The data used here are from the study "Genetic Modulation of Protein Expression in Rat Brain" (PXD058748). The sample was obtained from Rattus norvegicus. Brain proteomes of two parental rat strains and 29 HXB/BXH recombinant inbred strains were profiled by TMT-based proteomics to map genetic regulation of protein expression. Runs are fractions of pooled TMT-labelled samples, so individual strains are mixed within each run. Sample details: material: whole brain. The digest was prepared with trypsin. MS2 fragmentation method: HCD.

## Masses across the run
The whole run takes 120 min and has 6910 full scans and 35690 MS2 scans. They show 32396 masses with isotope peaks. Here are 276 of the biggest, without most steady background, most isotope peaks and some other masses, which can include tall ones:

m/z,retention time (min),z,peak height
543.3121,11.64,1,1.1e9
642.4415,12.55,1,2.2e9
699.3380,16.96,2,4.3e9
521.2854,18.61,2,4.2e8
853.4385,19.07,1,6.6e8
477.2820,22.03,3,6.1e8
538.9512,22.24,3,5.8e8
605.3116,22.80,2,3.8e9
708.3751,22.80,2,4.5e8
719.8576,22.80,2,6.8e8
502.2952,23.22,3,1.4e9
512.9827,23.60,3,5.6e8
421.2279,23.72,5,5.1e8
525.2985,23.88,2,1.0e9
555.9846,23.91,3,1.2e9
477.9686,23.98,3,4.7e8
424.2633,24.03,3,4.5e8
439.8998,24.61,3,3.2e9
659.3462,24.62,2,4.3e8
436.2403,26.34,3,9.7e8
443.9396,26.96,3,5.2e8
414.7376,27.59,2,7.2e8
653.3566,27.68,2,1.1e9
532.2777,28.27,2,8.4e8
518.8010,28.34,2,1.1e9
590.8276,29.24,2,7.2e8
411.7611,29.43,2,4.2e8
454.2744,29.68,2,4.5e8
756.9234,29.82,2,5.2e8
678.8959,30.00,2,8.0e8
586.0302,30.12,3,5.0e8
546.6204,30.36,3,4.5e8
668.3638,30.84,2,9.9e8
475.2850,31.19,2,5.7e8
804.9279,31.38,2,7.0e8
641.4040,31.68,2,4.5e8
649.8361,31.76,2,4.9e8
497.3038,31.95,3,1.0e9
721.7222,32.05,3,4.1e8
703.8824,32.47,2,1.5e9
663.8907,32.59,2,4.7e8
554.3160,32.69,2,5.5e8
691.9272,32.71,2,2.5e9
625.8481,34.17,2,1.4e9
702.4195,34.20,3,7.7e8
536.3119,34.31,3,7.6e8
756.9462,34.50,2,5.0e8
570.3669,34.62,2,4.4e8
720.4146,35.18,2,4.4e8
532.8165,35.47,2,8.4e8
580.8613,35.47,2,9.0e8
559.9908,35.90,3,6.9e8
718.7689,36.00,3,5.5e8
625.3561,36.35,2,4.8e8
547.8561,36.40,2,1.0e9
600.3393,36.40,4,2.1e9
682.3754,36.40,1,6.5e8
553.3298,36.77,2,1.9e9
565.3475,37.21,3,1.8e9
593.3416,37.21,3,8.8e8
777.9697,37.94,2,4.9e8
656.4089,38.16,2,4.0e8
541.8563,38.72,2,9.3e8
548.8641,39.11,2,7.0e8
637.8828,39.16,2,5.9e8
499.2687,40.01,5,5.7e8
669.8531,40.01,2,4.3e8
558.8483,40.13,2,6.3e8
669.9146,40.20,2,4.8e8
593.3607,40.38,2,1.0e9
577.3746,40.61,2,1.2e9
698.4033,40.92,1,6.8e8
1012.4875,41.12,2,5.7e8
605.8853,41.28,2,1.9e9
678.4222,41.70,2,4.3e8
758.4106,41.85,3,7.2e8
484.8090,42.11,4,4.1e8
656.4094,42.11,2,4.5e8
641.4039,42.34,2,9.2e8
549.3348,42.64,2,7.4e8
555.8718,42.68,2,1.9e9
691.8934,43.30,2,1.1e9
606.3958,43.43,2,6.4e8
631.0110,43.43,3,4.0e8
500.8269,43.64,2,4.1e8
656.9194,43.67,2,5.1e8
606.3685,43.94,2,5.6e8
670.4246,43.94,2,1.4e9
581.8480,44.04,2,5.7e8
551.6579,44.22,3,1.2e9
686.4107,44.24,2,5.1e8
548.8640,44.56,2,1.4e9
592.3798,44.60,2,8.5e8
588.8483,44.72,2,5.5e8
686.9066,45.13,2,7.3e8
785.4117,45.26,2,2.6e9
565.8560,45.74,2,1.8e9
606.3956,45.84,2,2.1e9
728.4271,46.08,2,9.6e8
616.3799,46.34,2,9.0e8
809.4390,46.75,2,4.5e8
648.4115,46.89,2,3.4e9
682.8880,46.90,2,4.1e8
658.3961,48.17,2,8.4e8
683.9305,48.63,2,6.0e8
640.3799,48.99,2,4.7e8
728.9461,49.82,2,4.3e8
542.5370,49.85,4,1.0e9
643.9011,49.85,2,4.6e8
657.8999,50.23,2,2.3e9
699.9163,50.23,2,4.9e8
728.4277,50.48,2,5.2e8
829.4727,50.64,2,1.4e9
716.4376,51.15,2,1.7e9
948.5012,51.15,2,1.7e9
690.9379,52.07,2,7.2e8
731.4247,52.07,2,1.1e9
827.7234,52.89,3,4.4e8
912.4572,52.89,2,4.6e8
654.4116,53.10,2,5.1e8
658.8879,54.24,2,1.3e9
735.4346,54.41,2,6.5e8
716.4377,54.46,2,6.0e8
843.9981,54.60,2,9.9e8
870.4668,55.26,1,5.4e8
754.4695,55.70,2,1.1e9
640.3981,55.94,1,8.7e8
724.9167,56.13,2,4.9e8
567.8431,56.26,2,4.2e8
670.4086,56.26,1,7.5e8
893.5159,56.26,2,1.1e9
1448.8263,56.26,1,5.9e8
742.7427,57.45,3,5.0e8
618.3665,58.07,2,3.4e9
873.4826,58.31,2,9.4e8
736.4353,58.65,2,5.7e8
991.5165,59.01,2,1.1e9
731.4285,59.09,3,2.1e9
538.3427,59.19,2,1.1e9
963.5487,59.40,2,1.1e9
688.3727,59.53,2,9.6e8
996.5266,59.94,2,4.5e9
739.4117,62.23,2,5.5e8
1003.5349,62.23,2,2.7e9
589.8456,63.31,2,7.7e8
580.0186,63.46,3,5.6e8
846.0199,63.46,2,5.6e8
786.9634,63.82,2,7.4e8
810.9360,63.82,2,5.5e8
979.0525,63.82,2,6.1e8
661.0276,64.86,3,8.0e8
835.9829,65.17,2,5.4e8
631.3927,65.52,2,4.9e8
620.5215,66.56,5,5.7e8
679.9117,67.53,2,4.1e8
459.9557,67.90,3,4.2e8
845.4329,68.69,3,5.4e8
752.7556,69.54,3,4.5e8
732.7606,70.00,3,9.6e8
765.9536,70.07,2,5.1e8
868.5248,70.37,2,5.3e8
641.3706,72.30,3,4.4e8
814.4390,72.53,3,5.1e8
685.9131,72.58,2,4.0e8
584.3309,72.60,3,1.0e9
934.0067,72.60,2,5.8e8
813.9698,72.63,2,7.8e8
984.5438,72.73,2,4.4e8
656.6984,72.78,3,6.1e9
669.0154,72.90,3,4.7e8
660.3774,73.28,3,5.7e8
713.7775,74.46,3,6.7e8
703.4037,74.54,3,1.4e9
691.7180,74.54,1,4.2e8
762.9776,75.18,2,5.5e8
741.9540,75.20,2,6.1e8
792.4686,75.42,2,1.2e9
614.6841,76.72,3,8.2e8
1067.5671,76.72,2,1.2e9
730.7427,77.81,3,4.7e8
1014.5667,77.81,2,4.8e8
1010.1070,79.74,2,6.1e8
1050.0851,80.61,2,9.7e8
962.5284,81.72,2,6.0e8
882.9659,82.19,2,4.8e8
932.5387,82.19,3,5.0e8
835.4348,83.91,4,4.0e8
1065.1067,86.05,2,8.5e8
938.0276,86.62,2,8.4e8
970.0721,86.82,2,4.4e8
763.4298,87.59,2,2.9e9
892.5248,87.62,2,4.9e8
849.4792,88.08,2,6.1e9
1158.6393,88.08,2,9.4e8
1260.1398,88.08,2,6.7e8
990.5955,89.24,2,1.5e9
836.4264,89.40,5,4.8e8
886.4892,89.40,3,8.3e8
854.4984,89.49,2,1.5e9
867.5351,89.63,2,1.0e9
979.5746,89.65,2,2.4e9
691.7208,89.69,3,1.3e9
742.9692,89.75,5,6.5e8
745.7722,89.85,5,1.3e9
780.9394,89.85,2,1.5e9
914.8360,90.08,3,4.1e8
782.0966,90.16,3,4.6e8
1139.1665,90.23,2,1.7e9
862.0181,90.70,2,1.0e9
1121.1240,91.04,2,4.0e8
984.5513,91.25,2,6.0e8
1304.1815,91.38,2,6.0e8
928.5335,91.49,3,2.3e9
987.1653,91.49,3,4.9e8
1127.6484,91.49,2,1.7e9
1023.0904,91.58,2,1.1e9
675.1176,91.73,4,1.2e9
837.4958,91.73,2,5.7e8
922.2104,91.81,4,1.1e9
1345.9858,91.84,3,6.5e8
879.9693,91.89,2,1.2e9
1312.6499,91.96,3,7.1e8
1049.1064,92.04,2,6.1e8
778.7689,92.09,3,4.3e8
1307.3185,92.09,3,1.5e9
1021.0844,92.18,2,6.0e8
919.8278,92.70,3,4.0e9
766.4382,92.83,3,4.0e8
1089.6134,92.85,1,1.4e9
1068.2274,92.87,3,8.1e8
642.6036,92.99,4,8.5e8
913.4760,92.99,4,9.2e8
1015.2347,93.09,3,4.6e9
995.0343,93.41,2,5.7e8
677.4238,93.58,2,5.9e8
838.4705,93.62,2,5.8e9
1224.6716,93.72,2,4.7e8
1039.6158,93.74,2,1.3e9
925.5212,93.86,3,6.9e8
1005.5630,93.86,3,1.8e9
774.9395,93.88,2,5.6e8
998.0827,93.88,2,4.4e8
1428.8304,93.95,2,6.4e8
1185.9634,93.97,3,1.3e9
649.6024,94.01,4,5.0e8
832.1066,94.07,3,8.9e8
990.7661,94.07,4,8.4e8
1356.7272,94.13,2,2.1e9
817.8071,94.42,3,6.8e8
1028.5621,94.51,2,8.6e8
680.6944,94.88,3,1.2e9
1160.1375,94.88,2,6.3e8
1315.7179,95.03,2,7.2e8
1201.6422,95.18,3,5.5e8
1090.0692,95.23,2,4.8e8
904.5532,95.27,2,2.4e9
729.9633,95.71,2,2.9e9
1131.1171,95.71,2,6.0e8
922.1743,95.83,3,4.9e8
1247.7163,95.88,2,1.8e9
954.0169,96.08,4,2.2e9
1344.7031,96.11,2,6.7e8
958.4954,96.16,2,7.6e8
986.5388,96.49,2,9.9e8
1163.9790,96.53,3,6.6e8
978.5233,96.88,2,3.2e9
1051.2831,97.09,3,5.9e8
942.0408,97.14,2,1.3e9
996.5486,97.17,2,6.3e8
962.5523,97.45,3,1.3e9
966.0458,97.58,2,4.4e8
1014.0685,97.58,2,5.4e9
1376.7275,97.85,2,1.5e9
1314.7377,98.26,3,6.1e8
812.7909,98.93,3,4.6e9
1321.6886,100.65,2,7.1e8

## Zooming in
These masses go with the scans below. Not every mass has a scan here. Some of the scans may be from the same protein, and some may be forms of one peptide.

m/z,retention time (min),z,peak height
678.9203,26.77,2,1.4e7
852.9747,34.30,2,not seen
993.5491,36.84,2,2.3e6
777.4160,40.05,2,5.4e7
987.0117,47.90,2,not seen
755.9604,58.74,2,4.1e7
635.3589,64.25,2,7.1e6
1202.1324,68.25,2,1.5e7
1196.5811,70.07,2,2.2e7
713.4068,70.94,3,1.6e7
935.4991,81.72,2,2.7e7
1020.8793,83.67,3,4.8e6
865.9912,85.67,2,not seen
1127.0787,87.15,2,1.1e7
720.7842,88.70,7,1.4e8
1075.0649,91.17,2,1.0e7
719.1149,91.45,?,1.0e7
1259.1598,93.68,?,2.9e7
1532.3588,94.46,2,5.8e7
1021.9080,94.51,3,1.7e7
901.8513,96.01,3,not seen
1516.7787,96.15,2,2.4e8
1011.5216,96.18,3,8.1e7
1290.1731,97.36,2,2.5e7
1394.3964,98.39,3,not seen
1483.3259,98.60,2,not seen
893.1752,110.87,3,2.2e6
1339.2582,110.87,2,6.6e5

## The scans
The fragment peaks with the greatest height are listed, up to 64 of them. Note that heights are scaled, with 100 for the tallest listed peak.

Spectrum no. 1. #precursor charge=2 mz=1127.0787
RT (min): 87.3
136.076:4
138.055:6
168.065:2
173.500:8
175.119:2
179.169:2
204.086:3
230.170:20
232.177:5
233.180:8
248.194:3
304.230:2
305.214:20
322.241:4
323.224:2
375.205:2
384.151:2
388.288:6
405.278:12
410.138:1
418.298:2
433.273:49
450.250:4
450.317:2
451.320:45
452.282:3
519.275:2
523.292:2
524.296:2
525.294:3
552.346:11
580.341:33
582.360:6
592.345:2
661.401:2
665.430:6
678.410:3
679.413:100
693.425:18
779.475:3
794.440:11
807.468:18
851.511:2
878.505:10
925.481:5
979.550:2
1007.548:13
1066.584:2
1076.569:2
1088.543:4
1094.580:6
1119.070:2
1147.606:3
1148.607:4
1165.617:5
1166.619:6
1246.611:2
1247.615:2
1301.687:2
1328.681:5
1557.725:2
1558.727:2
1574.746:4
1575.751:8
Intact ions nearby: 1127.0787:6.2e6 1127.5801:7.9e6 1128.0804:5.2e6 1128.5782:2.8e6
Matched peaks:
- 451.320: y1 +K(+304.21)
- 582.360: y2 +M
- 679.413: y3 +P
- 794.440: y4 +D
- 925.481: y5 +M
- 1088.543: y6 +Y
- 1246.611: y8 +SA
- 433.273: b1 +(+304.21)-Q
- 580.341: b2 +F
- 693.425: b3 +L
- 807.468: b4 +N
- 878.505: b5 +A
- 1007.548: b6 +E
- 1094.580: b7 +S
- 1165.617: b8 +A
- 1328.681: b9 +Y
- 1574.746: b11 +MD
- 661.401: y3-H2O
- 1076.569: b7-H2O
- 1147.606: b8-H2O
- 1557.725: b11-NH3
- 405.278: a1
- 552.346: a2
- 665.430: a3
- 779.475: a4
- 979.550: a6
- 1066.584: a7
- 375.205: int(FLN)
- 410.138: int(YMD)
- 136.076: Y immonium
- 305.214: cleaved tag
- 1148.607: b8-H2O iso1
- 1166.619: b8 iso1
- 1247.615: y8 iso1
- 1558.727: b11-NH3 iso1
Match: (+304.21)-QFLNAESAYMDPMK(+304.21)
Estimated probability: 99%
Protein: Protein bassoon (Bsn, O88778)

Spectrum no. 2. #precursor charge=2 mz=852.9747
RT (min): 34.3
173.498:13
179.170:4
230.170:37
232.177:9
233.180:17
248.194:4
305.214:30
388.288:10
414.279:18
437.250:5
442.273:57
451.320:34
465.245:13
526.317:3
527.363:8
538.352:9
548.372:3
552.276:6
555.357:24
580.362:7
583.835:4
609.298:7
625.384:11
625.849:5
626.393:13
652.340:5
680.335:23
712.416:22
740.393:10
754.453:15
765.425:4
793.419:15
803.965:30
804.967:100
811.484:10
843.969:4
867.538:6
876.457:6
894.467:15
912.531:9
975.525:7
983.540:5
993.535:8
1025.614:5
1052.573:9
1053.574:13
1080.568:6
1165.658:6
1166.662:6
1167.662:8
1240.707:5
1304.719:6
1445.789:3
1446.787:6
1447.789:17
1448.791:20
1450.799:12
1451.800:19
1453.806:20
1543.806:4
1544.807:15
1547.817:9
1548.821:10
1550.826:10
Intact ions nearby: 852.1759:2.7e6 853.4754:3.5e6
Matched peaks:
- 451.320: y1 +K(+304.21)
- 538.352: y2 +S
- 625.384: y3 +S
- 712.416: y4 +S
- 811.484: y5 +V
- 912.531: y6 +T
- 1025.614: y7 +L
- 1240.707: y10 +SGA
- 465.245: b1 +(+304.21)-C(+57.02)
- 552.276: b2 +S
- 609.298: b3 +G
- 680.335: b4 +A
- 793.419: b5 +L
- 894.467: b6 +T
- 993.535: b7 +V
- 1080.568: b8 +S
- 876.457: b6-H2O
- 975.525: b7-H2O
- 437.250: a1
- 652.340: a4
- 765.425: a5
- 1052.573: a8
- 843.969: prec-H2O^2+
- 305.214: cleaved tag
Match: (+304.21)-C(+57.02)SGALTVSSSK(+304.21)
Estimated probability: 99%
Protein: NBAS subunit of NRZ tethering complex (Nbas, F1M0U5)

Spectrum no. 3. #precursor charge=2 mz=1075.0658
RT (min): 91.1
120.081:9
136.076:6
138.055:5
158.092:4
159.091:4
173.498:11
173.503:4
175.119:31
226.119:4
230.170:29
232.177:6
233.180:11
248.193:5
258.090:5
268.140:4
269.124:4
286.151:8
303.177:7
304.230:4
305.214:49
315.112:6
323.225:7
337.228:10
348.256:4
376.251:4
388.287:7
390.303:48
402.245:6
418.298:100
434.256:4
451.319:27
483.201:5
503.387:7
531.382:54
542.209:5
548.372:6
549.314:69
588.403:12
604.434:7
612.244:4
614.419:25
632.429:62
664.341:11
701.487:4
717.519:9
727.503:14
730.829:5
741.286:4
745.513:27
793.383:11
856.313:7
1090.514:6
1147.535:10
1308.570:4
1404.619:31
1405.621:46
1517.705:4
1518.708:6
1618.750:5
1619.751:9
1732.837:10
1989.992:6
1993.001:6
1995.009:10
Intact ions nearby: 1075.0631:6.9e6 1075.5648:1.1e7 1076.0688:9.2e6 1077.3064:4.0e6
Matched peaks:
- 175.119: y1 +R
- 303.177: y2 +Q
- 402.245: y3 +V
- 549.314: y4 +F
- 664.341: y5 +D
- 793.383: y6 +E
- 1090.514: y9 +PAE
- 1147.535: y10 +G
- 1404.619: y12 +PC(+57.02)
- 1517.705: y13 +L
- 1618.750: y14 +T
- 418.298: b1 +(+304.21)-L
- 531.382: b2 +L
- 632.429: b3 +T
- 745.513: b4 +L
- 158.092: y1-NH3
- 286.151: y2-NH3
- 614.419: b3-H2O
- 727.503: b4-H2O
- 390.303: a1
- 503.387: a2
- 604.434: a3
- 717.519: a4
- 226.119: int(GPA)
- 258.090: int(PC(+57.02))
- 315.112: int(PC(+57.02)G)
- 483.201: int(PC(+57.02)GPA)
- 542.209: int(PAEED)
- 612.244: int(PC(+57.02)GPAE)
- 120.081: F immonium
- 305.214: cleaved tag
- 1405.621: y12 iso1
- 1518.708: y13 iso1
Match: (+304.21)-LLTLPC(+57.02)GPAEEDFVQR
Estimated probability: 99%
Protein: Small ribosomal subunit protein uS9m (Mrps9, A6INQ7)

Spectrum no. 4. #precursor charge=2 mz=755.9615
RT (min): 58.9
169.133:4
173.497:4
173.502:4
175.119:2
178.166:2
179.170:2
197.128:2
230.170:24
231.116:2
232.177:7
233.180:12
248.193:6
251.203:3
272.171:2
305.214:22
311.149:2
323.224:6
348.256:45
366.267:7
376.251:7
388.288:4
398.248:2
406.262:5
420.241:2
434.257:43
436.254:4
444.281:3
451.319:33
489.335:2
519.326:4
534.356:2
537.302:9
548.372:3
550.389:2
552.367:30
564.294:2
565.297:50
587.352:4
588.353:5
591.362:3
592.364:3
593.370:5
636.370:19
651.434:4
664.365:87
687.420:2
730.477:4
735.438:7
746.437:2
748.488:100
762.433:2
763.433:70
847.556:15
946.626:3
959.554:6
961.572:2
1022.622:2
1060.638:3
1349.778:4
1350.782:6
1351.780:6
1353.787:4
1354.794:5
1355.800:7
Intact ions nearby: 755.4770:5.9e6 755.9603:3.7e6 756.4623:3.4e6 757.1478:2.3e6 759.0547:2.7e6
Matched peaks:
- 451.319: y1 +K(+304.21)
- 552.367: y2 +T
- 651.434: y3 +V
- 748.488: y4 +P
- 847.556: y5 +V
- 946.626: y6 +V
- 434.257: b1 +(+304.21)-E
- 565.297: b2 +M
- 664.365: b3 +V
- 763.433: b4 +V
- 959.554: b6 +PV
- 534.356: y2-H2O
- 730.477: y4-H2O
- 1060.638: y7-NH3
- 406.262: a1
- 537.302: a2
- 636.370: a3
- 735.438: a4
- 169.133: int(VP-CO)
- 197.128: int(VP)
- 231.116: int(MV)
- 305.214: cleaved tag
Match: (+304.21)-EMVVPVTK(+304.21)
Estimated probability: 99%
Protein: Echinoderm microtubule-associated protein-like 1 (Eml1, Q4V8C3)

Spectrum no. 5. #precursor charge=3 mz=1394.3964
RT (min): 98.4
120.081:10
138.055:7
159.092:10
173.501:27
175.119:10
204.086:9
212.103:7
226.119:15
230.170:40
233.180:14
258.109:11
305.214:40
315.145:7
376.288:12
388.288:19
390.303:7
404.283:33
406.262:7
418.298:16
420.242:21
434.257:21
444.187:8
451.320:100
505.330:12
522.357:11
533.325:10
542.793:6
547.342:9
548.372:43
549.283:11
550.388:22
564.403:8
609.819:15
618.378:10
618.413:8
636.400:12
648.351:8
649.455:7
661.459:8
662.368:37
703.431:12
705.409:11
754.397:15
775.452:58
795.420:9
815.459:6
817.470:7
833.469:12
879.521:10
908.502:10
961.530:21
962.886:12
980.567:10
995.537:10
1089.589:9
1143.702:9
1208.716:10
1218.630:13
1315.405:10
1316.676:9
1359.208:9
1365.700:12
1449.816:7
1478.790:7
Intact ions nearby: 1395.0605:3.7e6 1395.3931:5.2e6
Matched peaks:
- 451.320: y1 +K(+304.21)
- 550.388: y2 +V
- 879.521: y5 +SQN
- 980.567: y6 +T
- 1316.676: y22^2+
- 404.283: b1 +(+304.21)-V
- 533.325: b2 +E
- 662.368: b3 +E
- 775.452: b4 +I
- 961.530: b5 +W
- 1089.589: b6 +Q
- 1218.630: b7 +E
- 1365.700: b8 +F
- 1478.790: b9 +L
- 376.288: a1
- 505.330: a2
- 226.119: int(APG)
- 258.109: int(QE)
- 315.145: int(WQ)
- 444.187: int(WQE)
- 120.081: F immonium
- 159.092: W immonium
- 305.214: cleaved tag
Match: (+304.21)-VEEIWQEFLAPGAPSAINLDSHSYEITSQNVK(+304.21)
Estimated probability: 90%
Protein: Regulator of G-protein signaling 6 (Rgs6, A0A8I6G3X7)

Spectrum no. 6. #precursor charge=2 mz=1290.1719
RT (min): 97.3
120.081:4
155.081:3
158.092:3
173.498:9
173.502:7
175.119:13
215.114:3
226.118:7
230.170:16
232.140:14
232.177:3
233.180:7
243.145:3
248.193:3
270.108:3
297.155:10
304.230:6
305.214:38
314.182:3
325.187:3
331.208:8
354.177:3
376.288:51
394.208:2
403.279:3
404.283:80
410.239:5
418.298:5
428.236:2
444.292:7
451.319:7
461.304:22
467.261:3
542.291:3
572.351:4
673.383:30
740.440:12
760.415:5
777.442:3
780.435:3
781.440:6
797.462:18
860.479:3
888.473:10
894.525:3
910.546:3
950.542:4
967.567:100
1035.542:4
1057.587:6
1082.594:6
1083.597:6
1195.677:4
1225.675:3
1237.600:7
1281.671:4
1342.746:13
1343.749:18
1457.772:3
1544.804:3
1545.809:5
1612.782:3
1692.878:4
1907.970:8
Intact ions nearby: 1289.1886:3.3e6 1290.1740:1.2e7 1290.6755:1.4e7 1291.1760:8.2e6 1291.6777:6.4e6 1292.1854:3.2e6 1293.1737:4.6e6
Matched peaks:
- 175.119: y1 +R
- 232.140: y2 +G
- 331.208: y3 +V
- 444.292: y4 +L
- 572.351: y5 +Q
- 740.440: y7 +PA
- 797.462: y8 +G
- 910.546: y9 +L
- 967.567: y10 +G
- 1082.594: y11 +D
- 1195.677: y12 +L
- 1342.746: y13 +F
- 1457.772: y14 +D
- 1544.804: y15 +S
- 404.283: b1 +(+304.21)-V
- 461.304: b2 +G
- 673.383: b4 +PD
- 760.415: b5 +S
- 888.473: b6 +Q
- 1035.542: b7 +F
- 1237.600: b9 +SD
- 1612.782: b12 +FLD
- 158.092: y1-NH3
- 215.114: y2-NH3
- 314.182: y3-NH3
- 780.435: y8-NH3
- 950.542: y10-NH3
- 376.288: a1
- 860.479: a6
- 1281.671: prec-NH3^2+
- 155.081: int(GP)
- 226.118: int(GPA)
- 270.108: int(GPD)
- 297.155: int(PAQ)
- 325.187: int(GLGP)
- 354.177: int(GPAQ)
- 410.239: int(PAQL)
- 120.081: F immonium
- 305.214: cleaved tag
- 1083.597: y11 iso1
- 1343.749: y13 iso1
- 1545.809: y15 iso1
Match: (+304.21)-VGPDSQFSDFLDGLGPAQLVGR
Estimated probability: 99%
Protein: Regulating synaptic membrane exocytosis protein 1 (Rims1, Q9JIR4)

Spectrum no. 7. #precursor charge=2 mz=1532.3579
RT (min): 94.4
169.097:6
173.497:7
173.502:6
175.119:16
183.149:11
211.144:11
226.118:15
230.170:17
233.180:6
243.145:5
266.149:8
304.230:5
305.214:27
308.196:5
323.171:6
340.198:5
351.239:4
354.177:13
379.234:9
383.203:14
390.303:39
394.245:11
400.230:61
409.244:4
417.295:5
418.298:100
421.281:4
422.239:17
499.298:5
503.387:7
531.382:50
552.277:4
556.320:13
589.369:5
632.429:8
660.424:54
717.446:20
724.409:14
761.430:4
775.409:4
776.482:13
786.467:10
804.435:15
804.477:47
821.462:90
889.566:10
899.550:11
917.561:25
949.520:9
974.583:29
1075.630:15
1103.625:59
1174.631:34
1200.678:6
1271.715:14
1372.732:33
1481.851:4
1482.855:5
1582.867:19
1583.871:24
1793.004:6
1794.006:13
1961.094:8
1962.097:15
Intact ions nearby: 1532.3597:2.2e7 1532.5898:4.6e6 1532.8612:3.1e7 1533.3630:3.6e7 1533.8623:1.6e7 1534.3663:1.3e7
Matched peaks:
- 175.119: y1 +R
- 400.230: y3 +PQ
- 499.298: y4 +V
- 556.320: y5 +G
- 724.409: y7 +PA
- 821.462: y8 +P
- 949.520: y9 +Q
- 1174.631: y11 +PQ
- 1372.732: y13 +PT
- 1582.867: y15 +PL
- 1793.004: y17 +PL
- 1961.094: y19 +PA
- 418.298: b1 +(+304.21)-L
- 531.382: b2 +L
- 660.424: b3 +E
- 717.446: b4 +G
- 804.477: b5 +S
- 917.561: b6 +L
- 974.583: b7 +G
- 1103.625: b8 +E
- 1200.678: b9 +P
- 1271.715: b10 +A
- 1481.851: b12 +PL
- 383.203: y3-NH3
- 804.435: y8-NH3
- 786.467: b5-H2O
- 899.550: b6-H2O
- 390.303: a1
- 503.387: a2
- 632.429: a3
- 776.482: a5
- 889.566: a6
- 1075.630: a8
- 169.097: int(PA)
- 183.149: int(PL-CO)
- 211.144: int(PL)
- 226.118: int(PQ)
- 266.149: int(PAP)
- 308.196: int(PLP)
- 323.171: int(QPP)
- 354.177: int(PQQ)
- 379.234: int(PAPL)
- 409.244: int(PLPT)
- 421.281: int(PLPL)
- 422.239: int(PPAGV)
- 552.277: int(PTPQQ)
- 589.369: int(PAPLPL)
- 305.214: cleaved tag
- 1482.855: b12 iso1
- 1583.871: y15 iso1
- 1794.006: y17 iso1
- 1962.097: y19 iso1
Match: (+304.21)-LLEGSLGEPAPLPLPTPQQPPAGVPQR
Estimated probability: 99%
Protein: a variant or close relative of Protein bassoon (Bsn, O88778)

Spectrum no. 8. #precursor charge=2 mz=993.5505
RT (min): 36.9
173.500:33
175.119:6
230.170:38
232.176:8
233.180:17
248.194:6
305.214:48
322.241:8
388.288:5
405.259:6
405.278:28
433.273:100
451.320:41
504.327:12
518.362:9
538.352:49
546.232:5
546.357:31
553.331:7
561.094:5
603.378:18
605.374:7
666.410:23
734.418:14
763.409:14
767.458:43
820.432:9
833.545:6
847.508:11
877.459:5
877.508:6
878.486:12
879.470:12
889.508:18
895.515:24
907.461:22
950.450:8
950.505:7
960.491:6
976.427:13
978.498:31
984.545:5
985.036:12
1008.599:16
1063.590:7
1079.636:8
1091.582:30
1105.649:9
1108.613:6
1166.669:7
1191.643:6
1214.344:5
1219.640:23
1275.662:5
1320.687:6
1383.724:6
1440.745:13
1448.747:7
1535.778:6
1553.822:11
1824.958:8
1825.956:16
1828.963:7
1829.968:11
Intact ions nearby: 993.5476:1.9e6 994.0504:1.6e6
Matched peaks:
- 451.320: y1 +K(+304.21)
- 538.352: y2 +S
- 666.410: y3 +Q
- 767.458: y4 +T
- 895.515: y5 +Q
- 1008.599: y6 +L
- 1079.636: y7 +A
- 1166.669: y8 +S
- 1383.724: y10 +C(+57.02)G
- 1440.745: y11 +G
- 1553.822: y12 +L
- 433.273: b1 +(+304.21)-Q
- 546.357: b2 +L
- 603.378: b3 +G
- 763.409: b4 +C(+57.02)
- 820.432: b5 +G
- 907.461: b6 +S
- 978.498: b7 +A
- 1091.582: b8 +L
- 1219.640: b9 +Q
- 1320.687: b10 +T
- 1448.747: b11 +Q
- 1535.778: b12 +S
- 877.508: y5-H2O
- 878.486: y5-NH3
- 960.491: b7-H2O
- 405.278: a1
- 518.362: a2
- 879.470: a6
- 950.505: a7
- 1063.590: a8
- 1191.643: a9
- 984.545: prec-H2O^2+
- 985.036: prec-NH3^2+
- 305.214: cleaved tag
Match: (+304.21)-QLGC(+57.02)GSALQTQSK(+304.21)
Estimated probability: 99%
Protein: Scavenger receptor cysteine-rich type 1 protein M130 (Cd163, A0A0G2JVY2)

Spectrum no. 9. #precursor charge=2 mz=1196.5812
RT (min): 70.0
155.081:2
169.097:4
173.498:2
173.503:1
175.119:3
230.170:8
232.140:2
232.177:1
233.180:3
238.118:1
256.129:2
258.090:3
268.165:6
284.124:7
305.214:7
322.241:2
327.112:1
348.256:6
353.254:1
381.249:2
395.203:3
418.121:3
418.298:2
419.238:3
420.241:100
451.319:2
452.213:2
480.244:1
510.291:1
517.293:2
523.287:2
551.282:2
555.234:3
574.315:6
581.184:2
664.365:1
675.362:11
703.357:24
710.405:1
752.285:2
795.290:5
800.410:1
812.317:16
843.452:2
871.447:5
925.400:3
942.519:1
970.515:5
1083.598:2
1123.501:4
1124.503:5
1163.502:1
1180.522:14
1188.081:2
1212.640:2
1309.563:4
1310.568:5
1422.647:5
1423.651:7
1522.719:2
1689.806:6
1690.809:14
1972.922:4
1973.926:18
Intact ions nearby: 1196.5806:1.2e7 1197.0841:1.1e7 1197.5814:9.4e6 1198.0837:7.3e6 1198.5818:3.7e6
Matched peaks:
- 175.119: y1 +R
- 232.140: y2 +G
- 395.203: y3 +Y
- 555.234: y4 +C(+57.02)
- 812.317: y6 +PC(+57.02)
- 925.400: y7 +L
- 1123.501: y9 +PT
- 1180.522: y10 +G
- 1309.563: y11 +E
- 1422.647: y12 +L
- 1689.806: y15 +PAV
- 1972.922: y18 +PGE
- 420.241: b1 +(+304.21)-D
- 517.293: b2 +P
- 574.315: b3 +G
- 703.357: b4 +E
- 800.410: b5 +P
- 871.447: b6 +A
- 970.515: b7 +V
- 1083.598: b8 +L
- 1212.640: b9 +E
- 795.290: y6-NH3
- 1163.502: y10-NH3
- 675.362: a4
- 843.452: a6
- 942.519: a7
- 155.081: int(PG)
- 169.097: int(PA)
- 238.118: int(GPT-H2O)
- 256.129: int(GPT)
- 258.090: int(PC(+57.02))
- 268.165: int(PAV)
- 284.124: int(PGE)
- 381.249: int(PAVL)
- 418.121: int(PC(+57.02)C(+57.02))
- 452.213: int(PGEPA)
- 510.291: int(PAVLE)
- 551.282: int(PGEPAV)
- 581.184: int(PC(+57.02)C(+57.02)Y)
- 305.214: cleaved tag
- 1124.503: y9 iso1
- 1310.568: y11 iso1
- 1423.651: y12 iso1
Match: (+304.21)-DPGEPAVLEGPTLPC(+57.02)C(+57.02)YGR
Estimated probability: 99%
Protein: Protein bassoon (Bsn, O88778)

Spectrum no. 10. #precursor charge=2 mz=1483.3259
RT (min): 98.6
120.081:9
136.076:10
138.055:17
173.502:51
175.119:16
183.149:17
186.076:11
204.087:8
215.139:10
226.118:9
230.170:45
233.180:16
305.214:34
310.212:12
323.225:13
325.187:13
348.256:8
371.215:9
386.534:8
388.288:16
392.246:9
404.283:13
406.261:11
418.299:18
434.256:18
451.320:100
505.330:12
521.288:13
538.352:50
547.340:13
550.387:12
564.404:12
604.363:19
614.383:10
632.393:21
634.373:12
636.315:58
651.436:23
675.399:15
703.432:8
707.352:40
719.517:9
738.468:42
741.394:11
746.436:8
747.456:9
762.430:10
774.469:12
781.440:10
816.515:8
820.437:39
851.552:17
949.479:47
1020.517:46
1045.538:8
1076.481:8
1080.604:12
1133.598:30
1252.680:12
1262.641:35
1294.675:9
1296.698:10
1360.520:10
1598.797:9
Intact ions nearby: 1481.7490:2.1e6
Matched peaks:
- 451.320: y1 +K(+304.21)
- 538.352: y2 +S
- 651.436: y3 +I
- 738.468: y4 +S
- 851.552: y5 +L
- 392.246: b1 +(+304.21)-S
- 521.288: b2 +E
- 636.315: b3 +D
- 707.352: b4 +A
- 820.437: b5 +L
- 949.479: b6 +E
- 1020.517: b7 +A
- 1133.598: b8 +L
- 1262.641: b9 +E
- 215.139: int(LT)
- 310.212: int(PVL)
- 305.214: cleaved tag
Match: (+304.21)-SEDALEALEPVLTSQNILSISK(+304.21)
Estimated probability: 99%
Protein: NBAS subunit of NRZ tethering complex (Nbas, F1M0U5)

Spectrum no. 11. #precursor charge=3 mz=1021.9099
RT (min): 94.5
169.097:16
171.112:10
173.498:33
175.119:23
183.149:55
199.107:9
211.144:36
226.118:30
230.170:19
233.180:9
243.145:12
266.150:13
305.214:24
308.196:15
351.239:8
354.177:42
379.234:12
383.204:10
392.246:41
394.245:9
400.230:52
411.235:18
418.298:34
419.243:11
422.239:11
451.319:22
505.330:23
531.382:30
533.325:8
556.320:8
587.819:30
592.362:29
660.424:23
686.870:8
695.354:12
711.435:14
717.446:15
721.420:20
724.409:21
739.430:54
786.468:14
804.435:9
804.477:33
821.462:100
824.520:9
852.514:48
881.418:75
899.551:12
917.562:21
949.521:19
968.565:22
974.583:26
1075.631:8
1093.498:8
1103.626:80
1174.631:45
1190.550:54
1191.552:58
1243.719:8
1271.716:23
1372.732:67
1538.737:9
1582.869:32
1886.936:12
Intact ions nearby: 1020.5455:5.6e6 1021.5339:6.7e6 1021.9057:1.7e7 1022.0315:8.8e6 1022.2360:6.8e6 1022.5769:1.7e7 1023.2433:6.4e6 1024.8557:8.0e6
Same neutral mass as scan 7, in a different charge state and at about the same time. Shared peaks include scan 7's y3, y5, y7, y8, y9, y11, y13 and y15.
Matched peaks:
- 175.119: y1 +R
- 400.230: y3 +PQ
- 556.320: y5 +GV
- 724.409: y7 +PA
- 821.462: y8 +P
- 411.235: y8^2+
- 949.521: y9 +Q
- 1174.631: y11 +PQ
- 587.819: y11^2+
- 1372.732: y13 +PT
- 686.870: y13^2+
- 1582.869: y15 +PL
- 418.298: b1 +(+304.21)-L
- 531.382: b2 +L
- 660.424: b3 +E
- 717.446: b4 +G
- 804.477: b5 +S
- 917.562: b6 +L
- 974.583: b7 +G
- 1103.626: b8 +E
- 1271.716: b10 +PA
- 383.204: y3-NH3
- 804.435: y8-NH3
- 786.468: b5-H2O
- 899.551: b6-H2O
- 1075.631: a8
- 1243.719: a10
- 169.097: int(PA)
- 171.112: int(LG)
- 183.149: int(PL-CO)
- 199.107: int(PT)
- 211.144: int(PL)
- 226.118: int(PQ)
- 266.150: int(PAP)
- 308.196: int(PLP)
- 354.177: int(PQQ)
- 379.234: int(PAPL)
- 422.239: int(PPAGV)
- 305.214: cleaved tag
Match: (+304.21)-LLEGSLGEPAPLPLPTPQQPPAGVPQR
Estimated probability: 99%
Protein: a variant or close relative of Protein bassoon (Bsn, O88778)

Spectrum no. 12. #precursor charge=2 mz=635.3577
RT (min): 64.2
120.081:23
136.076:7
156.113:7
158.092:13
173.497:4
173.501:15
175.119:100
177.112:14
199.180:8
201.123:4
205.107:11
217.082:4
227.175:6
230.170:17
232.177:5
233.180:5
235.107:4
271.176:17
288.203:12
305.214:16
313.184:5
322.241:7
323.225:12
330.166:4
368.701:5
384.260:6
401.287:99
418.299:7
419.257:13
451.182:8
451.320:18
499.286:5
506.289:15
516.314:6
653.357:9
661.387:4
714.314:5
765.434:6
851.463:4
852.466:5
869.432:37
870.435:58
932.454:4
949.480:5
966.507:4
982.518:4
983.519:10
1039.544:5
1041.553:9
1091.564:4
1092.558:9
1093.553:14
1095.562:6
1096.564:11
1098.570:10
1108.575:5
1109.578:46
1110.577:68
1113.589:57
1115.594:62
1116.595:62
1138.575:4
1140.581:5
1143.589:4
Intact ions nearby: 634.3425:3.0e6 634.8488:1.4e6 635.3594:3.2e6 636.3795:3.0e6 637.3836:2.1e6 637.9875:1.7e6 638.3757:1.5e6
Matched peaks:
- 175.119: y1 +R
- 288.203: y2 +L
- 401.287: y3 +I
- 516.314: y4 +D
- 851.463: y7 +SFT
- 419.257: b1 +(+304.21)-N
- 506.289: b2 +S
- 653.357: b3 +F
- 869.432: b5 +TD
- 982.518: b6 +I
- 158.092: y1-NH3
- 271.176: y2-NH3
- 384.260: y3-NH3
- 499.286: y4-NH3
- 330.166: int(TDI)
- 451.182: int(SFTD)
- 120.081: F immonium
- 305.214: cleaved tag
Match: (+304.21)-NSFTDILR
Estimated probability: 99%
Protein: Clavesin-1 (Clvs1, A6JFQ6)

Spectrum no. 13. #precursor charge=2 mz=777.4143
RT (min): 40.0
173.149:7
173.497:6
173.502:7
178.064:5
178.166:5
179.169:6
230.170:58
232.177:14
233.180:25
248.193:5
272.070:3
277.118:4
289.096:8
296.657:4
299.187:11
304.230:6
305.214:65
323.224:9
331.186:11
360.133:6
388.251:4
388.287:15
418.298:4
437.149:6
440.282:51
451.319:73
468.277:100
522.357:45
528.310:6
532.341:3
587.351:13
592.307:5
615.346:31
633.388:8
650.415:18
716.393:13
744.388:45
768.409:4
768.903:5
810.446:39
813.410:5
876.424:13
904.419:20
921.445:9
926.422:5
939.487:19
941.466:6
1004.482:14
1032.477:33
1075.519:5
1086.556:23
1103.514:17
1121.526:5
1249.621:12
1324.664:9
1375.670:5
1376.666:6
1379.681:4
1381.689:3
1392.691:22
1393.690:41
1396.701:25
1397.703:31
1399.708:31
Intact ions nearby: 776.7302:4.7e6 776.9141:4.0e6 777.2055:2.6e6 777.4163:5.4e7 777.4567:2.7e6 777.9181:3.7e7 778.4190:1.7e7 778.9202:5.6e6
Matched peaks:
- 451.319: y1 +K(+304.21)
- 522.357: y2 +A
- 650.415: y3 +Q
- 810.446: y4 +C(+57.02)
- 939.487: y5 +E
- 1086.556: y6 +F
- 468.277: b1 +(+304.21)-Y
- 615.346: b2 +F
- 744.388: b3 +E
- 904.419: b4 +C(+57.02)
- 1032.477: b5 +Q
- 1103.514: b6 +A
- 633.388: y3-NH3
- 440.282: a1
- 587.351: a2
- 716.393: a3
- 876.424: a4
- 1004.482: a5
- 1075.519: a6
- 768.409: prec-H2O^2+
- 768.903: prec-NH3^2+
- 277.118: int(FE)
- 289.096: int(C(+57.02)Q)
- 360.133: int(C(+57.02)QA)
- 437.149: int(FEC(+57.02))
- 305.214: cleaved tag
Match: (+304.21)-YFEC(+57.02)QAK(+304.21)
Estimated probability: 99%
Protein: Tubulin-folding cofactor B (Tbcb, Q1RP74)

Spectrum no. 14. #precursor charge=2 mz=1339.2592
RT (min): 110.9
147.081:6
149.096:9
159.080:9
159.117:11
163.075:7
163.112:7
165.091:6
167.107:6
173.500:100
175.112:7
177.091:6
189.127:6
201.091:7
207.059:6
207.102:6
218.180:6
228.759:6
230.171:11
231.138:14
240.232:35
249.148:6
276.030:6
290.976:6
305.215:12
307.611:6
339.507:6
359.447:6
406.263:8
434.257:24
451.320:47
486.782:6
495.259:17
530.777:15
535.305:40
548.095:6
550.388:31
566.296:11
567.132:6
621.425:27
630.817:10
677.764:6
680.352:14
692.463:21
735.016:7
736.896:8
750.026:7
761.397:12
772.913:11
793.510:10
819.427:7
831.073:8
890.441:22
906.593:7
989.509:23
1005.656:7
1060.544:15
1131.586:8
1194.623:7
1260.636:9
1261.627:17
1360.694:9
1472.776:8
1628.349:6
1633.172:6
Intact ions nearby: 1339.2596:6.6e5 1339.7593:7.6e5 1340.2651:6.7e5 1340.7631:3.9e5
Matched peaks:
- 451.320: y1 +K(+304.21)
- 550.388: y2 +V
- 621.425: y3 +A
- 692.463: y4 +A
- 793.510: y5 +T
- 906.593: y6 +I
- 1005.656: y7 +V
- 434.257: b1 +(+304.21)-E
- 535.305: b2 +T
- 761.397: b4 +PE
- 890.441: b5 +E
- 989.509: b6 +V
- 1060.544: b7 +A
- 1131.586: b8 +A
- 1260.636: b9 +E
- 1472.776: b11 +VL
- 406.263: a1
- 305.215: cleaved tag
Match: (+304.21)-ETPEEVAAEVLAEVITAAVK(+304.21)
Estimated probability: 99%
Protein: A-kinase anchor protein 8 (Akap8, Q63014)

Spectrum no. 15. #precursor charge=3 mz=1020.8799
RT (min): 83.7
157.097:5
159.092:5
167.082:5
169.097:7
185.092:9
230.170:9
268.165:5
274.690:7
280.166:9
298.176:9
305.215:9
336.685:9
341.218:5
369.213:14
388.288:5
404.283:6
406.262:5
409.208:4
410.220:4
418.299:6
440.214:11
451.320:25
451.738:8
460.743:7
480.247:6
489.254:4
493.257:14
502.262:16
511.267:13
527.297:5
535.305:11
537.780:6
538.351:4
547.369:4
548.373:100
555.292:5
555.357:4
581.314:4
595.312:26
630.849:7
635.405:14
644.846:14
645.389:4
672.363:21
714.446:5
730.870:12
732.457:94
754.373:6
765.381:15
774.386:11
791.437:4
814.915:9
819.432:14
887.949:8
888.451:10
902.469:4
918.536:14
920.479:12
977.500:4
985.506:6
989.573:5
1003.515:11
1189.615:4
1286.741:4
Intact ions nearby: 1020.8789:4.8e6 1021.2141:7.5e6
Matched peaks:
- 451.320: y1 +K(+304.21)
- 548.373: y2 +P
- 274.690: y2^2+
- 635.405: y3 +S
- 732.457: y4 +P
- 918.536: y5 +W
- 989.573: y6 +A
- 1286.741: y9 +PSL
- 406.262: b1 +(+304.21)-T
- 535.305: b2 +E
- 672.363: b3 +H
- 336.685: b3^2+
- 819.432: b4 +F
- 410.220: b4^2+
- 920.479: b5 +T
- 460.743: b5^2+
- 511.267: b6^2+ +T
- 1189.615: b8 +PA
- 595.312: b8^2+
- 644.846: b9^2+ +V
- 730.870: b11^2+ +GD
- 774.386: b12^2+ +S
- 887.949: b14^2+ +VQ
- 714.446: y4-H2O
- 902.469: b5-H2O
- 451.738: b5-H2O^2+
- 1003.515: b6-H2O
- 502.262: b6-H2O^2+
- 765.381: b12-H2O^2+
- 814.915: b13-H2O^2+
- 791.437: a4
- 157.097: int(VG)
- 167.082: int(PS-H2O)
- 169.097: int(PA)
- 185.092: int(PS)
- 268.165: int(PAV)
- 280.166: int(PSL-H2O)
- 298.176: int(PSL)
- 369.213: int(TPAV)
- 440.214: int(PAVGD)
- 555.292: int(PSLAW)
- 159.092: W immonium
- 305.215: cleaved tag
- 888.451: b14^2+ iso1
Match: (+304.21)-TEHFTTPAVGDSVQPSLAWPSPK(+304.21)
Estimated probability: 99%
Protein: RAB11-binding protein RELCH (Relch, A0A8I5ZRA1)

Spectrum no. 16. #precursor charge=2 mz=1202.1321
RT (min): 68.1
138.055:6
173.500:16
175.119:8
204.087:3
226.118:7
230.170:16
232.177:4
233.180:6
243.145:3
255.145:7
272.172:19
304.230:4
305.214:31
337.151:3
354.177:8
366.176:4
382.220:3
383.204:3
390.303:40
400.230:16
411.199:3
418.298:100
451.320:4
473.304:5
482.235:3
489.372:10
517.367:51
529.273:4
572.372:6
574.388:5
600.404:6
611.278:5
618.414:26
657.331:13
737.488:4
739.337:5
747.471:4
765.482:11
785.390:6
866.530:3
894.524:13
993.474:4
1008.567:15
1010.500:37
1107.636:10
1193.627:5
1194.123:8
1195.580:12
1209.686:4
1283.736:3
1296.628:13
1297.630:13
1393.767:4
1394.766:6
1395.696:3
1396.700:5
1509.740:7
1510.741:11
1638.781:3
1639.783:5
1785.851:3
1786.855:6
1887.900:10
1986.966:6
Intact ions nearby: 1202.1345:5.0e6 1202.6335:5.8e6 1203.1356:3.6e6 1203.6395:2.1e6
Matched peaks:
- 175.119: y1 +R
- 272.172: y2 +P
- 400.230: y3 +Q
- 529.273: y4 +E
- 657.331: y6 +GA
- 785.390: y7 +Q
- 1010.500: y9 +PQ
- 1195.580: y11 +GQ
- 1296.628: y12 +T
- 1395.696: y13 +V
- 1509.740: y14 +N
- 1638.781: y15 +E
- 1785.851: y16 +F
- 418.298: b1 +(+304.21)-L
- 517.367: b2 +V
- 618.414: b3 +T
- 765.482: b4 +F
- 894.524: b5 +E
- 1008.567: b6 +N
- 1107.636: b7 +V
- 1393.767: b10 +TGQ
- 255.145: y2-NH3
- 382.220: y3-H2O
- 383.204: y3-NH3
- 600.404: b3-H2O
- 747.471: b4-H2O
- 390.303: a1
- 489.372: a2
- 737.488: a4
- 866.530: a5
- 1193.627: prec-NH3^2+
- 226.118: int(QP)
- 354.177: int(QPQ)
- 411.199: int(GQPQ)
- 482.235: int(QPQQ)
- 611.278: int(PQQGAE)
- 305.214: cleaved tag
- 1194.123: prec-NH3^2+ iso1
- 1297.630: y12 iso1
- 1394.766: b10 iso1
- 1396.700: y13 iso1
- 1510.741: y14 iso1
- 1639.783: y15 iso1
Match: (+304.21)-LVTFENVTGQPQQGAEQPR
Estimated probability: 99%
Protein: Protein transport protein Sec31A (Sec31a, Q9Z2Q1)

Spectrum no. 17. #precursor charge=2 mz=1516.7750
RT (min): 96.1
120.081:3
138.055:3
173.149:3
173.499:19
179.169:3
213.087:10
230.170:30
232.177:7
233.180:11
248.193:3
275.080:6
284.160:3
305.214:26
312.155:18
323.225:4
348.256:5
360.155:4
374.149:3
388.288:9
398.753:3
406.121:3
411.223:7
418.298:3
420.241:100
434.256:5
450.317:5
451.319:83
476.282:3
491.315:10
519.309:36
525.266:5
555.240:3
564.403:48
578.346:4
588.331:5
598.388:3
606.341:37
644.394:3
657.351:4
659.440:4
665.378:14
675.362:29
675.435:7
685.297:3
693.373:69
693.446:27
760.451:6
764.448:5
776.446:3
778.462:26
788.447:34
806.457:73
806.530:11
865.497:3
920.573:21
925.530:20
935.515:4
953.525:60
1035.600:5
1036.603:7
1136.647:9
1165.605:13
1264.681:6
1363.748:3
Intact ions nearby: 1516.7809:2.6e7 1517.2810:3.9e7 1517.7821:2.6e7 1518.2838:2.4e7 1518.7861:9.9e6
Matched peaks:
- 451.319: y1 +K(+304.21)
- 564.403: y2 +L
- 693.446: y3 +E
- 806.530: y4 +L
- 920.573: y5 +N
- 1035.600: y6 +D
- 1136.647: y7 +T
- 420.241: b1 +(+304.21)-D
- 519.309: b2 +V
- 606.341: b3 +S
- 693.373: b4 +S
- 806.457: b5 +L
- 953.525: b6 +F
- 1165.605: b8 +PD
- 1264.681: b9 +V
- 1363.748: b10 +V
- 675.435: y3-H2O
- 588.331: b3-H2O
- 675.362: b4-H2O
- 788.447: b5-H2O
- 935.515: b6-H2O
- 491.315: a2
- 578.346: a3
- 665.378: a4
- 778.462: a5
- 925.530: a6
- 213.087: int(PD)
- 275.080: int(NC(+57.02))
- 312.155: int(PDV)
- 360.155: int(FPD)
- 374.149: int(VNC(+57.02))
- 406.121: int(NC(+57.02)M)
- 411.223: int(PDVV)
- 525.266: int(PDVVN)
- 685.297: int(PDVVNC(+57.02))
- 120.081: F immonium
- 305.214: cleaved tag
Match: (+304.21)-DVSSLFPDVVNC(+57.02)MQTDNLELK(+304.21)
Estimated probability: 99%
Protein: AP-2 complex subunit beta (Ap2b1, P62944)

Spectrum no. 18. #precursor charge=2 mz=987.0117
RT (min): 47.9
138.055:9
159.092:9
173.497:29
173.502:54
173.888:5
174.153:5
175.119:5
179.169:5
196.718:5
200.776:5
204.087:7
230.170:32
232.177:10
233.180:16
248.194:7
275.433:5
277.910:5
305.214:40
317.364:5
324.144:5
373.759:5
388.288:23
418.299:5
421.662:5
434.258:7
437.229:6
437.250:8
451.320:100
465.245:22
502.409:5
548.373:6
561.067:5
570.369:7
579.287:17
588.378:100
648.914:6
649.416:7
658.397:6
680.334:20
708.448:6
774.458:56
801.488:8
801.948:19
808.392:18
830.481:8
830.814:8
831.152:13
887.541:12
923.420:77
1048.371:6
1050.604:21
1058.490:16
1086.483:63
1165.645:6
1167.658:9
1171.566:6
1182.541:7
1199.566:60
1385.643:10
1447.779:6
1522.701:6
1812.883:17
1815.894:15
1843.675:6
Matched peaks:
- 451.320: y1 +K(+304.21)
- 588.378: y2 +H
- 774.458: y3 +W
- 887.541: y4 +I
- 1050.604: y5 +Y
- 465.245: b1 +(+304.21)-C(+57.02)
- 579.287: b2 +N
- 680.334: b3 +T
- 808.392: b4 +Q
- 923.420: b5 +D
- 1086.483: b6 +Y
- 1199.566: b7 +I
- 1385.643: b8 +W
- 1522.701: b9 +H
- 570.369: y2-H2O
- 1182.541: b7-NH3
- 437.250: a1
- 1058.490: a6
- 1171.566: a7
- 324.144: int(WH)
- 437.229: int(IWH)
- 159.092: W immonium
- 305.214: cleaved tag
Match: (+304.21)-C(+57.02)NTQDYIWHK(+304.21)
Estimated probability: 99%
Protein: Chondroitin sulfate proteoglycan 5 (Cspg5, Q9ERQ6)

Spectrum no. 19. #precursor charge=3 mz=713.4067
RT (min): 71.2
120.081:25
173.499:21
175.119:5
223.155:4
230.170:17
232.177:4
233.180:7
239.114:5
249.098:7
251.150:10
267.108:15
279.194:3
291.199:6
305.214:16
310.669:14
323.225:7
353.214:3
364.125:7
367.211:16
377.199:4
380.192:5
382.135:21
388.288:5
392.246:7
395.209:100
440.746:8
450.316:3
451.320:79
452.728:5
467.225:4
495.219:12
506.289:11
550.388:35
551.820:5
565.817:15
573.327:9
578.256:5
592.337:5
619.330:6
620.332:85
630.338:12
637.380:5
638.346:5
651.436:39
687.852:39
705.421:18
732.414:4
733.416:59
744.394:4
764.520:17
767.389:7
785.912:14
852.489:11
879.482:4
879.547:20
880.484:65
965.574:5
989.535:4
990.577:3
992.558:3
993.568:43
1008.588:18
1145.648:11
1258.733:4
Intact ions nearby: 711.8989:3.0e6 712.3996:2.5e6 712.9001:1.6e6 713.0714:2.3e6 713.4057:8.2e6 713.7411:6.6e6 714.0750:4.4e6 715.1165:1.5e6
Matched peaks:
- 451.320: y1 +K(+304.21)
- 550.388: y2 +V
- 651.436: y3 +T
- 764.520: y4 +L
- 879.547: y5 +D
- 1008.588: y6 +E
- 1145.648: y7 +H
- 573.327: y7^2+
- 1258.733: y8 +L
- 392.246: b1 +(+304.21)-S
- 506.289: b2 +N
- 620.332: b3 +N
- 733.416: b4 +I
- 880.484: b5 +F
- 993.568: b6 +L
- 565.817: b7^2+ +H
- 630.338: b8^2+ +E
- 687.852: b9^2+ +D
- 744.394: b10^2+ +L
- 990.577: y6-H2O
- 785.912: b11-H2O^2+
- 592.337: a3
- 705.421: a4
- 852.489: a5
- 965.574: a6
- 223.155: int(LH-CO)
- 239.114: int(HE-CO)
- 249.098: int(HE-H2O)
- 251.150: int(LH)
- 267.108: int(HE)
- 364.125: int(HED-H2O)
- 380.192: int(LHE)
- 382.135: int(HED)
- 495.219: int(LHED)
- 120.081: F immonium
- 305.214: cleaved tag
Match: (+304.21)-SNNIFLHEDLTVK(+304.21)
Estimated probability: 99%
Protein: non-specific serine/threonine protein kinase (Braf, A0ABK0LDY4)

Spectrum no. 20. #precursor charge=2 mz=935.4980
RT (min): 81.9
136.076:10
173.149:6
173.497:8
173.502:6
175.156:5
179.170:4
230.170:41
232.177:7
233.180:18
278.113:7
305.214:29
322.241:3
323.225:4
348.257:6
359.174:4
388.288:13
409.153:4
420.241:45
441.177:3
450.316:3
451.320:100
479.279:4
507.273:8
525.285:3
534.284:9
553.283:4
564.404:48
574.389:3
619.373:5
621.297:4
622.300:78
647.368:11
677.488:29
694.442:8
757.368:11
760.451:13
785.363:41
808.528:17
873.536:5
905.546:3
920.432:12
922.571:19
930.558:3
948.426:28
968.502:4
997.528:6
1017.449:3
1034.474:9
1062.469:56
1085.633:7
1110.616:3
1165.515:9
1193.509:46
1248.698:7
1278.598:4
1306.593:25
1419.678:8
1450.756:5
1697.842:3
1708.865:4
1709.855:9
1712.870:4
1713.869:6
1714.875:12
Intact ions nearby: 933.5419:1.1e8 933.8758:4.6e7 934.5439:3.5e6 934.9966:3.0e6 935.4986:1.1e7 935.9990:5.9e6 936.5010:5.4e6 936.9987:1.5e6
Matched peaks:
- 451.320: y1 +K(+304.21)
- 564.404: y2 +L
- 677.488: y3 +L
- 808.528: y4 +M
- 922.571: y5 +N
- 1085.633: y6 +Y
- 1248.698: y7 +Y
- 1450.756: y9 +SD
- 420.241: b1 +(+304.21)-D
- 507.273: b2 +S
- 622.300: b3 +D
- 785.363: b4 +Y
- 948.426: b5 +Y
- 1062.469: b6 +N
- 1193.509: b7 +M
- 1306.593: b8 +L
- 1419.678: b9 +L
- 905.546: y5-NH3
- 479.279: a2
- 757.368: a4
- 920.432: a5
- 1034.474: a6
- 1165.515: a7
- 1278.598: a8
- 278.113: int(YN)
- 359.174: int(NML)
- 409.153: int(YNM)
- 441.177: int(YYN)
- 136.076: Y immonium
- 305.214: cleaved tag
Match: (+304.21)-DSDYYNMLLK(+304.21)
Estimated probability: 99%
Protein: AP-2 complex subunit beta (Ap2b1, P62944)

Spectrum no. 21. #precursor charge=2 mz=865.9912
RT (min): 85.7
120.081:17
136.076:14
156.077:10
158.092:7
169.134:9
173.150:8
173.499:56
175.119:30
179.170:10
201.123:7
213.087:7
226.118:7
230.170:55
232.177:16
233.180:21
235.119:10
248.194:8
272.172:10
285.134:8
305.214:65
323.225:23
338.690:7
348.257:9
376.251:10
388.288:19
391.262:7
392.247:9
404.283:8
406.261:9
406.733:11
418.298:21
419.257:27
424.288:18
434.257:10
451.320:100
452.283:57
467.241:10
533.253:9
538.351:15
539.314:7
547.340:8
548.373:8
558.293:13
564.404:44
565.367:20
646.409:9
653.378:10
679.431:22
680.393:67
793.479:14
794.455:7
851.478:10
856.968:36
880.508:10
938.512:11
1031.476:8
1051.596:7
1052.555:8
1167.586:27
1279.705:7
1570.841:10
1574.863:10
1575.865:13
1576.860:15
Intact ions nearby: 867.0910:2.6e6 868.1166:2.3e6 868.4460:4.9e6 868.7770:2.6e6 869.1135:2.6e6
Matched peaks:
- 451.320: y1 +K(+304.21)
- 564.404: y2 +I
- 679.431: y3 +D
- 794.455: y4 +D
- 851.478: y5 +G
- 938.512: y6 +S
- 1051.596: y7 +L
- 1279.705: y9 +ID
- 452.283: b1 +(+304.21)-F
- 565.367: b2 +I
- 680.393: b3 +D
- 793.479: b4 +L
- 880.508: b5 +S
- 1052.555: b7 +GD
- 1167.586: b8 +D
- 424.288: a1
- 120.081: F immonium
- 305.214: cleaved tag
Match: (+304.21)-FIDLSGDDIK(+304.21)
Estimated probability: 99%
Protein: Synapse differentiation-inducing gene protein 1 (Syndig1, Q58DZ9)

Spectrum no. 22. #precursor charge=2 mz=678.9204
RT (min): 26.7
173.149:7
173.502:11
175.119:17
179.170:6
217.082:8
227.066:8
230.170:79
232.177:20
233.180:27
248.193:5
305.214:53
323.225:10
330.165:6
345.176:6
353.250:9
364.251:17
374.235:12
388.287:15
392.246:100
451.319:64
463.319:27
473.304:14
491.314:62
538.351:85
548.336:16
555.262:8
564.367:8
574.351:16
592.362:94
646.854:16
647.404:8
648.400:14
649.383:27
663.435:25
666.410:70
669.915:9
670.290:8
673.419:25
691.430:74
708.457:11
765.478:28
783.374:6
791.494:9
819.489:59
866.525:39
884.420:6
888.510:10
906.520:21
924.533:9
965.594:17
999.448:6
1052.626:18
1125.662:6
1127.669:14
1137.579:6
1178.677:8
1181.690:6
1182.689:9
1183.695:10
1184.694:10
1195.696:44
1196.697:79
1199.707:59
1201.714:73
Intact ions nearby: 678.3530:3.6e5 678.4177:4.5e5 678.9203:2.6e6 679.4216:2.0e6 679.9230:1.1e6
Matched peaks:
- 451.319: y1 +K(+304.21)
- 538.351: y2 +S
- 666.410: y3 +Q
- 765.478: y4 +V
- 866.525: y5 +T
- 965.594: y6 +V
- 392.246: b1 +(+304.21)-S
- 491.314: b2 +V
- 592.362: b3 +T
- 691.430: b4 +V
- 819.489: b5 +Q
- 906.520: b6 +S
- 648.400: y3-H2O
- 649.383: y3-NH3
- 374.235: y4-H2O^2+
- 473.304: b2-H2O
- 574.351: b3-H2O
- 673.419: b4-H2O
- 888.510: b6-H2O
- 364.251: a1
- 463.319: a2
- 564.367: a3
- 663.435: a4
- 791.494: a5
- 669.915: prec-H2O^2+
- 305.214: cleaved tag
Match: (+304.21)-SVTVQSK(+304.21)
Estimated probability: 99%
Protein: Small ribosomal subunit protein uS9m (Mrps9, A6INQ7)

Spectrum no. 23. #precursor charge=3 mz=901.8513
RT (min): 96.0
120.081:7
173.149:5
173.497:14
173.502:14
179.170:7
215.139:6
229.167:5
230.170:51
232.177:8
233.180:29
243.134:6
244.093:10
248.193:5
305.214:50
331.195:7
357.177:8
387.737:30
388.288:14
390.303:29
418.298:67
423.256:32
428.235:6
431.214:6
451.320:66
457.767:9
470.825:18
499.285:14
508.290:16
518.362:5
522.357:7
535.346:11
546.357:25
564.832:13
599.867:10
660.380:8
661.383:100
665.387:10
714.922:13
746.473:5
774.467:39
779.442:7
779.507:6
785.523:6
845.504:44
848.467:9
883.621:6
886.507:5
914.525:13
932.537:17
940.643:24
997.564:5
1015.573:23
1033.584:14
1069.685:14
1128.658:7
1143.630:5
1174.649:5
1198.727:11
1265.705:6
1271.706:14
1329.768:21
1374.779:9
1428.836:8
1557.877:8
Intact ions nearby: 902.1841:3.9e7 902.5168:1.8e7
Matched peaks:
- 451.320: y1 +K(+304.21)
- 883.621: y2 +K(+304.21)
- 940.643: y3 +G
- 470.825: y3^2+
- 1069.685: y4 +E
- 535.346: y4^2+
- 1198.727: y5 +E
- 599.867: y5^2+
- 1329.768: y6 +M
- 665.387: y6^2+
- 1428.836: y7 +V
- 714.922: y7^2+
- 1557.877: y8 +E
- 779.442: y8^2+
- 886.507: y10^2+ +TI
- 1143.630: y15^2+
- 418.298: b1 +(+304.21)-L
- 546.357: b2 +Q
- 661.383: b3 +D
- 774.467: b4 +L
- 845.504: b5 +A
- 932.537: b6 +S
- 1033.584: b7 +T
- 1374.779: b10 +IEV
- 914.525: b6-H2O
- 1015.573: b7-H2O
- 1128.658: b8-H2O
- 390.303: a1
- 518.362: a2
- 746.473: a4
- 215.139: int(TI)
- 243.134: int(IE)
- 244.093: int(QD)
- 357.177: int(QDL)
- 431.214: int(STIE)
- 305.214: cleaved tag
Match: (+304.21)-LQDLASTIEVMEEGK(+304.21)K(+304.21)
Estimated probability: 99%
Protein: Myosin-11 (Fragments) (Myh11, Q63862)

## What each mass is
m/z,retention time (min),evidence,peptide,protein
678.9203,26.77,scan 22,(+304.21)-SVTVQSK(+304.21),Mrps9
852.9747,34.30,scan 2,(+304.21)-C(+57.02)SGALTVSSSK(+304.21),Nbas
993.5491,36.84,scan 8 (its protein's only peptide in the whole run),(+304.21)-QLGC(+57.02)GSALQTQSK(+304.21),Cd163 (rests on one peptide)
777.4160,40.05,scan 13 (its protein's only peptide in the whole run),(+304.21)-YFEC(+57.02)QAK(+304.21),Tbcb (rests on one peptide)
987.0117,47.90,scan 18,(+304.21)-C(+57.02)NTQDYIWHK(+304.21),Cspg5
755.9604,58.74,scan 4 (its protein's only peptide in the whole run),(+304.21)-EMVVPVTK(+304.21),Eml1 (rests on one peptide)
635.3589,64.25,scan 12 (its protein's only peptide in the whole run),(+304.21)-NSFTDILR,Clvs1 (rests on one peptide)
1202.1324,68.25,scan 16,(+304.21)-LVTFENVTGQPQQGAEQPR,Sec31a
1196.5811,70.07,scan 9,(+304.21)-DPGEPAVLEGPTLPC(+57.02)C(+57.02)YGR,Bsn
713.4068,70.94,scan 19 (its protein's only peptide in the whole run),(+304.21)-SNNIFLHEDLTVK(+304.21),Braf (rests on one peptide)
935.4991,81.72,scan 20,(+304.21)-DSDYYNMLLK(+304.21),Ap2b1
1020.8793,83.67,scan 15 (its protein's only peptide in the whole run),(+304.21)-TEHFTTPAVGDSVQPSLAWPSPK(+304.21),Relch (rests on one peptide)
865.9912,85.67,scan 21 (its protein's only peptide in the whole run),(+304.21)-FIDLSGDDIK(+304.21),Syndig1 (rests on one peptide)
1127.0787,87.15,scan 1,(+304.21)-QFLNAESAYMDPMK(+304.21),Bsn
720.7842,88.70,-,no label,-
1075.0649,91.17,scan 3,(+304.21)-LLTLPC(+57.02)GPAEEDFVQR,Mrps9
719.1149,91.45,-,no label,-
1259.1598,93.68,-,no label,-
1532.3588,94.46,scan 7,(+304.21)-LLEGSLGEPAPLPLPTPQQPPAGVPQR,a variant or close relative of Bsn
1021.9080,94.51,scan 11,(+304.21)-LLEGSLGEPAPLPLPTPQQPPAGVPQR,a variant or close relative of Bsn
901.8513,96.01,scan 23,(+304.21)-LQDLASTIEVMEEGK(+304.21)K(+304.21),Myh11
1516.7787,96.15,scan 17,(+304.21)-DVSSLFPDVVNC(+57.02)MQTDNLELK(+304.21),Ap2b1
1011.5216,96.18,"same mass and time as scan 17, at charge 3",(+304.21)-DVSSLFPDVVNC(+57.02)MQTDNLELK(+304.21),Ap2b1
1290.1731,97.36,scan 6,(+304.21)-VGPDSQFSDFLDGLGPAQLVGR,Rims1
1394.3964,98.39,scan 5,(+304.21)-VEEIWQEFLAPGAPSAINLDSHSYEITSQNVK(+304.21),Rgs6
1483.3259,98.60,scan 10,(+304.21)-SEDALEALEPVLTSQNILSISK(+304.21),Nbas
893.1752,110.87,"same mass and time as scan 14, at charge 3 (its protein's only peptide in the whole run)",(+304.21)-ETPEEVAAEVLAEVITAAVK(+304.21),Akap8 (rests on one peptide)
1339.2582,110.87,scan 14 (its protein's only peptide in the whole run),(+304.21)-ETPEEVAAEVLAEVITAAVK(+304.21),Akap8 (rests on one peptide)

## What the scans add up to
- Scans 1, 7, 9 and 11: 3 peptides of Protein bassoon (Bsn, O88778) or of its close relatives.
- Scans 2 and 10: 2 peptides of NBAS subunit of NRZ tethering complex (Nbas, F1M0U5). These scans cover residues 440-450 and 1829-1850 of its 2393 residues.
- Scans 3 and 22: 2 peptides of Small ribosomal subunit protein uS9m (Mrps9, A6INQ7). These scans cover residues 222-237 and 241-247 of its 390 residues.
- Scans 17 and 20: 2 peptides of AP-2 complex subunit beta (Ap2b1, P62944). These scans cover residues 46-66 and 273-282 of its 937 residues.